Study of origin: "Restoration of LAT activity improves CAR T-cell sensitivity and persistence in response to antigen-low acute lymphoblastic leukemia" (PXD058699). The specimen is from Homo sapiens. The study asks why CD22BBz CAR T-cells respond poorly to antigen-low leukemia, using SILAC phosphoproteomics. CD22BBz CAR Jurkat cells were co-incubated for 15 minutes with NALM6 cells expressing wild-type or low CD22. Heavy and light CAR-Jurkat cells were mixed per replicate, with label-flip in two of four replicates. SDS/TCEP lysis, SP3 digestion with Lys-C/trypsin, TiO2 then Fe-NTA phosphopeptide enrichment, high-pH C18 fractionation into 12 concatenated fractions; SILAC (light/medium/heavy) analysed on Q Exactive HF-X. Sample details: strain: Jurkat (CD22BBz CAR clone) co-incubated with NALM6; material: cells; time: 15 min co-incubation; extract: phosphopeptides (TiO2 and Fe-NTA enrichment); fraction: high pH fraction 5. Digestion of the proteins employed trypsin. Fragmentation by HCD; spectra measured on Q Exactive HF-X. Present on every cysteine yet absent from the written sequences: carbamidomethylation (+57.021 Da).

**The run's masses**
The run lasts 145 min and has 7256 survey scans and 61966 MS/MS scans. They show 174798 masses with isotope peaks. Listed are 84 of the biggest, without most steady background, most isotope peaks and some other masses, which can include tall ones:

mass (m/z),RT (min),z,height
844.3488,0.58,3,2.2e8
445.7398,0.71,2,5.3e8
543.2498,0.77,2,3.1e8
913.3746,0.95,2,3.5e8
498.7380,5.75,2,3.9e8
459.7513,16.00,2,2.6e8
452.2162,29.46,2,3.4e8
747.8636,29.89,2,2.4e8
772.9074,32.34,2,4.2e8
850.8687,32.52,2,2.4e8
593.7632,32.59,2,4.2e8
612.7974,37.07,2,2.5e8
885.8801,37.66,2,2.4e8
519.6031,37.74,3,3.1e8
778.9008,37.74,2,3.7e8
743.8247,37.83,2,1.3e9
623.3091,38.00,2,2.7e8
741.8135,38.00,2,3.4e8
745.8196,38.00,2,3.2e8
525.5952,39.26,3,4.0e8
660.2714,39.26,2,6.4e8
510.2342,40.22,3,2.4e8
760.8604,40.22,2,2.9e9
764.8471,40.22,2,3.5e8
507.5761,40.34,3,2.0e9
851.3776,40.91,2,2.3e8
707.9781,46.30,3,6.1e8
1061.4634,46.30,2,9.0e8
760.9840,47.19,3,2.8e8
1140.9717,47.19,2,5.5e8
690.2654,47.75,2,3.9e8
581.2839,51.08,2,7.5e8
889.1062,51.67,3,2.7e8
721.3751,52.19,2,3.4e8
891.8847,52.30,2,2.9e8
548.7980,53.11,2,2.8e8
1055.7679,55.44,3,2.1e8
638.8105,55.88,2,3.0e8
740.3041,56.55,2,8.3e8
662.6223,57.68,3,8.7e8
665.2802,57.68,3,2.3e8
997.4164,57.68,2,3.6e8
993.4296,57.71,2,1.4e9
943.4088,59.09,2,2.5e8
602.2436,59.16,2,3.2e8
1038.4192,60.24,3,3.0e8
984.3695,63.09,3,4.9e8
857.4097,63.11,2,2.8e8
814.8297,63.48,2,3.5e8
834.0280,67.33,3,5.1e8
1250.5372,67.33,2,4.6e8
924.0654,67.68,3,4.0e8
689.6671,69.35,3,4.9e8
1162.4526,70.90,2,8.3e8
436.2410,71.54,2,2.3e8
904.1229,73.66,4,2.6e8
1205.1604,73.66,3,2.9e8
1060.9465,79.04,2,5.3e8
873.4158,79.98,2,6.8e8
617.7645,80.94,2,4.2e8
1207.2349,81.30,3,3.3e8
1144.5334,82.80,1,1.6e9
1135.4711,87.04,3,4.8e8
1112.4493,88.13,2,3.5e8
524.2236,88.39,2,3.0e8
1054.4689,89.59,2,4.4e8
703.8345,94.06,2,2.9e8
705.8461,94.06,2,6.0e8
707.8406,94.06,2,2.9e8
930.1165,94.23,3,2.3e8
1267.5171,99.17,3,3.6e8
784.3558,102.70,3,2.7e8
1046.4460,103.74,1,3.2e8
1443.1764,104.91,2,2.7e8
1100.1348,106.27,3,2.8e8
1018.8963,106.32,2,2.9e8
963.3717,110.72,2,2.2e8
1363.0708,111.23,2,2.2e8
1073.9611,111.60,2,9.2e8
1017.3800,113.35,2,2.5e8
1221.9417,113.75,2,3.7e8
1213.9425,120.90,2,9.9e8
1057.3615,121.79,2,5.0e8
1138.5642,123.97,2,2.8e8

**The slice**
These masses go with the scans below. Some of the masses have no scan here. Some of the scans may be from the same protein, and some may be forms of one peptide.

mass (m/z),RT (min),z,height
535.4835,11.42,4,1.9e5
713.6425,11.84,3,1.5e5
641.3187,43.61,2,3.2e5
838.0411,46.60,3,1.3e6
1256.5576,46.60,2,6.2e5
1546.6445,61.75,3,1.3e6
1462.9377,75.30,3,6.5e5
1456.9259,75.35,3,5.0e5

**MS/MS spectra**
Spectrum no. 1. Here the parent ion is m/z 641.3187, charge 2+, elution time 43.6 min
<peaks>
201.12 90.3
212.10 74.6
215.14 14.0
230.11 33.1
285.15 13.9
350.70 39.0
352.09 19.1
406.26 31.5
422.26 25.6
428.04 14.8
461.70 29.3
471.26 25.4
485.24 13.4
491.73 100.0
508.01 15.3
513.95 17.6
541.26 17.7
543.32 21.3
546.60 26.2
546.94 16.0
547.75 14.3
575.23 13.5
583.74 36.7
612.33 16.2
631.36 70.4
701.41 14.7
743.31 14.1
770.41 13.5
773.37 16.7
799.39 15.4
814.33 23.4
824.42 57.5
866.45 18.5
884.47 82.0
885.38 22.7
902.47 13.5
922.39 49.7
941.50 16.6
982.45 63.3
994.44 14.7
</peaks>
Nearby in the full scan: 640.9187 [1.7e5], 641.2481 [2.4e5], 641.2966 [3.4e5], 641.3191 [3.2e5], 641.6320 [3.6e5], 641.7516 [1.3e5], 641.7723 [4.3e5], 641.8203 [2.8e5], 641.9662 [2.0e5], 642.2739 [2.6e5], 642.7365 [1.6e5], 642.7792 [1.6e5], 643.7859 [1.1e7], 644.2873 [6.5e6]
Match: SIVPSS(+79.97)PQPQR(+6.02) (prob. 90%) or SIVPS(+79.97)SPQPQR(+6.02) (prob. 10%)
Peak annotations (best match): 491.73 (y8++); 201.12 (b2); 884.47 (y8-H3PO4); 631.36 (y5); 982.45 (y8); 350.70 (y6-H3PO4++); 352.09 (int. PSS(+79.97)); 541.26 (y9++)

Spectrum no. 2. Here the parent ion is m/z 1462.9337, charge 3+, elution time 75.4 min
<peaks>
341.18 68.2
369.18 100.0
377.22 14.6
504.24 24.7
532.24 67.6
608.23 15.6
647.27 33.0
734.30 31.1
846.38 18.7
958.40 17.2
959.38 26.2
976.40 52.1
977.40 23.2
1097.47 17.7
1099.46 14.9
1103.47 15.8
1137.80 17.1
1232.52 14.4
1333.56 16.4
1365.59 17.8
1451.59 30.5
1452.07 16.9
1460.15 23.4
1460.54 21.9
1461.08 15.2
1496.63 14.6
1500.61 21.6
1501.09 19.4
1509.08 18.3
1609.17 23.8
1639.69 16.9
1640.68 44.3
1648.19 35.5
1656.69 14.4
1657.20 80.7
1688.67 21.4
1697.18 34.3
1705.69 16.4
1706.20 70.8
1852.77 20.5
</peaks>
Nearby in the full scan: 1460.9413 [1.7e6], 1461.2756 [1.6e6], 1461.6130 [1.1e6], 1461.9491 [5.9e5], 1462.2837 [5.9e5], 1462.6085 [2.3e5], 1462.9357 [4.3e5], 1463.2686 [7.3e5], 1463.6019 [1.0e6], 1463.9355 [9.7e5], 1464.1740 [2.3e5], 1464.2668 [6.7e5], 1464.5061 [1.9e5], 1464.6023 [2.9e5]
Match: QSGLYDSQNPPTVNNCAQDRESPDGSYTEEQSQES(+79.97)EMK with an M+1 precursor (prob. 45%) or QSGLYDSQNPPTVNNCAQDRESPDGSYTEEQS(+79.97)QESEMK with an M+1 precursor (prob. 5%)
Peak annotations (best match): 369.18 (b4-NH3); 532.24 (b5-NH3); 976.40 (b9-NH3); 1648.19 (y29-H3PO4++); 1697.18 (y29++); 647.27 (b6-NH3); 734.30 (b7-NH3); 1500.61 (y26-H3PO4++); 1688.67 (y29-NH3++); 1852.77 (y32-H2O++)

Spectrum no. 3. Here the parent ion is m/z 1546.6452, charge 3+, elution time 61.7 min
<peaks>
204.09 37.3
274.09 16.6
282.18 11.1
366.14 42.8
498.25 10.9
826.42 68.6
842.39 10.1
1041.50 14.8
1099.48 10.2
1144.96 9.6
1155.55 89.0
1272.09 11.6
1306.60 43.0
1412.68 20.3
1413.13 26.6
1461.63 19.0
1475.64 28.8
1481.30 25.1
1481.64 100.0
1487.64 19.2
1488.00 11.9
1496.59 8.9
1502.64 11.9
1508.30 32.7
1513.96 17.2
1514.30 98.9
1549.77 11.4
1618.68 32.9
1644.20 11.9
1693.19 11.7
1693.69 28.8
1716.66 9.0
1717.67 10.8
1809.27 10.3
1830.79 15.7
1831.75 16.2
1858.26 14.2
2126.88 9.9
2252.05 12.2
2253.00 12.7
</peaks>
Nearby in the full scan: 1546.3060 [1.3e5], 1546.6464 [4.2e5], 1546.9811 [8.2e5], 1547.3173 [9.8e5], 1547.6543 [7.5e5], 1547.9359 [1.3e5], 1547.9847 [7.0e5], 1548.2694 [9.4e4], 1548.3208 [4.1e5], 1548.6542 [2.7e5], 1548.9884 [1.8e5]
Match: R(+6.02)QSGLYDSQNPPTVNNCAQDR(+6.02)ES(+79.97)PDGS(+79.97)YTEEQSQESEMK(+4.03) (prob. 50%) or R(+6.02)QSGLYDSQNPPTVNNCAQDR(+6.02)ES(+79.97)PDGSYT(+79.97)EEQSQESEMK(+4.03) (prob. 35%)
Peak annotations (best match): 1155.55 (b10); 826.42 (b7); 1306.60 (b23-H3PO4++); 1618.68 (y14-H3PO4); 1693.69 (y29-H3PO4++ M+1); 1461.63 (b25++); 1041.50 (b9); 1693.19 (y29-H3PO4++); 1272.09 (b22++); 1549.77 (b14); 282.18 (y2); 498.25 (y4); 1717.67 (y14 M+1); 1099.48 (y9); 842.39 (y7); 1144.96 (y19-H3PO4++); 1716.66 (y14)

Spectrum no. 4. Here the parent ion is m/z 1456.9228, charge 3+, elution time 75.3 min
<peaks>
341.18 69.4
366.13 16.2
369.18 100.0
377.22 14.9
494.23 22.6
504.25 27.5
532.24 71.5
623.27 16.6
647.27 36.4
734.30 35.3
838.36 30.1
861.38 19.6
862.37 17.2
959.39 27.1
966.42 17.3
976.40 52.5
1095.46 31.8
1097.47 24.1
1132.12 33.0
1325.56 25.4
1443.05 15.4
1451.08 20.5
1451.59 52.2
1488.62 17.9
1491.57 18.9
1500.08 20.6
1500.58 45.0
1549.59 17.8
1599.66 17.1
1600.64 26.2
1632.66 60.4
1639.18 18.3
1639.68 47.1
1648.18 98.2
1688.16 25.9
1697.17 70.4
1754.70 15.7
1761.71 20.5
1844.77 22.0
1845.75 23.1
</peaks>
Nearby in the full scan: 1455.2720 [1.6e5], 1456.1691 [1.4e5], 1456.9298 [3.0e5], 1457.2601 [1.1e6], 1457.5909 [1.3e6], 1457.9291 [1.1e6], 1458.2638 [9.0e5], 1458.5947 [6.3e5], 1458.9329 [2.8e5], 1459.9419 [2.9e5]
Match: (-17.03)-QSGLYDSQNPPTVNNCAQDRES(+79.97)PDGSYTEEQSQESEMK (prob. 98%)
Peak annotations: 369.18 (b4); 1648.18 (y29-H3PO4++); 532.24 (b5); 1697.17 (y29++); 341.18 (a4); 1632.66 (y14); 976.40 (b9); 1451.59 (y25-H3PO4++ M+1); 1639.68 (y28-H2O++); 1500.58 (y25++ M+1); 647.27 (b6); 734.30 (b7); 1095.46 (y9); 838.36 (y7); 504.25 (a5); 959.39 (b9-NH3); 1688.16 (y29-H2O++); 1325.56 (y11); 494.23 (y4); 1844.77 (y16); 1500.08 (y25++); 1451.08 (y25-H3PO4++); 1491.57 (y25-NH3++); 1488.62 (y12); 1549.59 (y26++); 966.42 (y8); 862.37 (b8); 1599.66 (y28-H3PO4++); 623.27 (y5); 366.13 (int. YDS); 1443.05 (y24++)

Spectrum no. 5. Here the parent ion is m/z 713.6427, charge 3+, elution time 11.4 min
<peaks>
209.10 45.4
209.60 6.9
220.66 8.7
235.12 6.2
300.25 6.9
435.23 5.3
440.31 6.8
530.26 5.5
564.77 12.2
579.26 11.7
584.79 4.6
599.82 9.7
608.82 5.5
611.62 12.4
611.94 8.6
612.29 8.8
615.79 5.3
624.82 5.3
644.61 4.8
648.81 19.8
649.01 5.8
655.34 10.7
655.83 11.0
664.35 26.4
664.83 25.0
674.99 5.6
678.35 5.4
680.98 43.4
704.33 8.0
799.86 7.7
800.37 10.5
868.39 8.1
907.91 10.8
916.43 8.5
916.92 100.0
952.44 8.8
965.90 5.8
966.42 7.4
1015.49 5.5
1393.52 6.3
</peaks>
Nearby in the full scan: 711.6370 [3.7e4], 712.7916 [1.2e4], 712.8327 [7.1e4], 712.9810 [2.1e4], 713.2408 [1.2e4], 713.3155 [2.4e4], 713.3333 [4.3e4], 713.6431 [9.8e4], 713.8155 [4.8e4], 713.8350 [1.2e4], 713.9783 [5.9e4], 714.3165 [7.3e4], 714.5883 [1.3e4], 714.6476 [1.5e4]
Match: HAPHCLS(+79.97)EEEGEQDR(+6.02)PR(+6.02) (prob. 85%)
Peak annotations: 916.92 (y15-H3PO4++); 209.10 (b2); 680.98 (prec-H3PO4+++); 952.44 (y16-H3PO4++); 220.66 (y3++); 868.39 (y14-H3PO4++); 799.86 (y13-H3PO4++); 440.31 (y3); 235.12 (int. PH); 965.90 (y15++); 435.23 (y7++)

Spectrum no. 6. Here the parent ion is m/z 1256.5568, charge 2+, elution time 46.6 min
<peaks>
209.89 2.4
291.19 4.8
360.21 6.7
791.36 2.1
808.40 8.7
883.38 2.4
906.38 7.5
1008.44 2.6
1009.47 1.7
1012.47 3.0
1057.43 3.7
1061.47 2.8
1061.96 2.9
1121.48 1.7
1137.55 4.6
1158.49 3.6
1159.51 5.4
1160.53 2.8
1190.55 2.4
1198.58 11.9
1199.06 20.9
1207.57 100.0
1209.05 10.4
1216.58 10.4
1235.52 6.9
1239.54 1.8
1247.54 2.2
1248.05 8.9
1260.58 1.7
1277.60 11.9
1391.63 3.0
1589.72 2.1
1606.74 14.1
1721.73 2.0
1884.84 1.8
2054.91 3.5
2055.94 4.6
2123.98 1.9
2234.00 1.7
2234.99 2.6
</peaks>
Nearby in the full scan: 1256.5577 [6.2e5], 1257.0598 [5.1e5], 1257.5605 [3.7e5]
Match: R(+6.02)QS(+79.97)GLYDSQNPPTVNNCAQDR(+6.02) (prob. 90%)
Peak annotations: 1207.57 (prec-H3PO4++); 1606.74 (y14); 1277.60 (y11); 1248.05 (prec-NH3++); 808.40 (b7-H3PO4); 906.38 (b7); 1235.52 (b10); 360.21 (b3-H3PO4); 291.19 (b2); 1137.55 (b10-H3PO4); 2054.91 (y18); 1391.63 (y12); 2234.99 (b20-H3PO4 M+1); 883.38 (y7); 1247.54 (prec-H2O++); 1589.72 (y14-NH3); 791.36 (b6); 2123.98 (y19-H3PO4); 1884.84 (y16); 1260.58 (y11-NH3); 1121.48 (b9); 2234.00 (b20-H3PO4)

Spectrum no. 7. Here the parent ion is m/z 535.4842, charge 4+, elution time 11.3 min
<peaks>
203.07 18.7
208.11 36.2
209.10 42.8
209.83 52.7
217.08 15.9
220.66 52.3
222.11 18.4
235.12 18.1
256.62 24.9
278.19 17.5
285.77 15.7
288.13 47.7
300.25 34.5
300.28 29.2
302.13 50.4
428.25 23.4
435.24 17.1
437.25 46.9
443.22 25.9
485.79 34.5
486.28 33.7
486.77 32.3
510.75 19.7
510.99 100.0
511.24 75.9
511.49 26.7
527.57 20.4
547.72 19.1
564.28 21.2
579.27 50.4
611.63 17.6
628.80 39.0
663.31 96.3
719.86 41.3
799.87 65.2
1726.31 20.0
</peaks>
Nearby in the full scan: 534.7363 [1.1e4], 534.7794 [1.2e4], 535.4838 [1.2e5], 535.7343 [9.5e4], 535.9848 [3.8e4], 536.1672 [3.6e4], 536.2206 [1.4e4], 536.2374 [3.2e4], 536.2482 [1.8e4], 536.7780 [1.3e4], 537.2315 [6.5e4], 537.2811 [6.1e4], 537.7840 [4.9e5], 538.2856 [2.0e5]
The same neutral mass as scan 5, in a different charge state and at about the same time. Shared peaks include scan 5's b2, y3++ and y7++.
Match: HAPHCLS(+79.97)EEEGEQDR(+6.02)PR(+6.02) (prob. 99%)
Peak annotations: 510.99 (prec-H3PO4++++); 663.31 (y11-H3PO4++); 511.24 (prec-H3PO4++++ M+1); 799.87 (y13-H3PO4++); 220.66 (y3++); 302.13 (b5++); 209.10 (b2); 719.86 (y12-H3PO4++); 628.80 (y10++); 443.22 (b4); 564.28 (y9++); 222.11 (b4++); 235.12 (int. PH); 278.19 (y2); 435.24 (y7++)

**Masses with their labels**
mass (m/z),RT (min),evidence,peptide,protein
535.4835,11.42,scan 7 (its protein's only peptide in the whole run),HAPHCLS(+79.97)EEEGEQDR(+6.02)PR(+6.02),DNAJB6 (rests on one peptide)
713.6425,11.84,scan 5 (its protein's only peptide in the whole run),HAPHCLS(+79.97)EEEGEQDR(+6.02)PR(+6.02),DNAJB6 (rests on one peptide)
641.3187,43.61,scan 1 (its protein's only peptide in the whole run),SIVPSS(+79.97)PQPQR(+6.02) (site uncertain),STIM2 (rests on one peptide)
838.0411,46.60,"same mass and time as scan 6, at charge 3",R(+6.02)QS(+79.97)GLYDSQNPPTVNNCAQDR(+6.02),FNBP1
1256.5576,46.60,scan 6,R(+6.02)QS(+79.97)GLYDSQNPPTVNNCAQDR(+6.02),FNBP1
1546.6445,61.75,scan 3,R(+6.02)QSGLYDSQNPPTVNNCAQDR(+6.02)ES(+79.97)PDGS(+79.97)YTEEQSQESEMK(+4.03) (site uncertain),FNBP1
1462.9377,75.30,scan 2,QSGLYDSQNPPTVNNCAQDRESPDGSYTEEQSQES(+79.97)EMK with an M+1 precursor (only a guess),"FNBP1, if the peptide is right"
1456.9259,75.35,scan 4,(-17.03)-QSGLYDSQNPPTVNNCAQDRES(+79.97)PDGSYTEEQSQESEMK,FNBP1

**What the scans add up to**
- Scans 3, 4 and 6: 3 peptides of Formin-binding protein 1 (FNBP1, Q96RU3). These scans cover residues 495-533 of its 617 residues. Scan 2 may belong here too.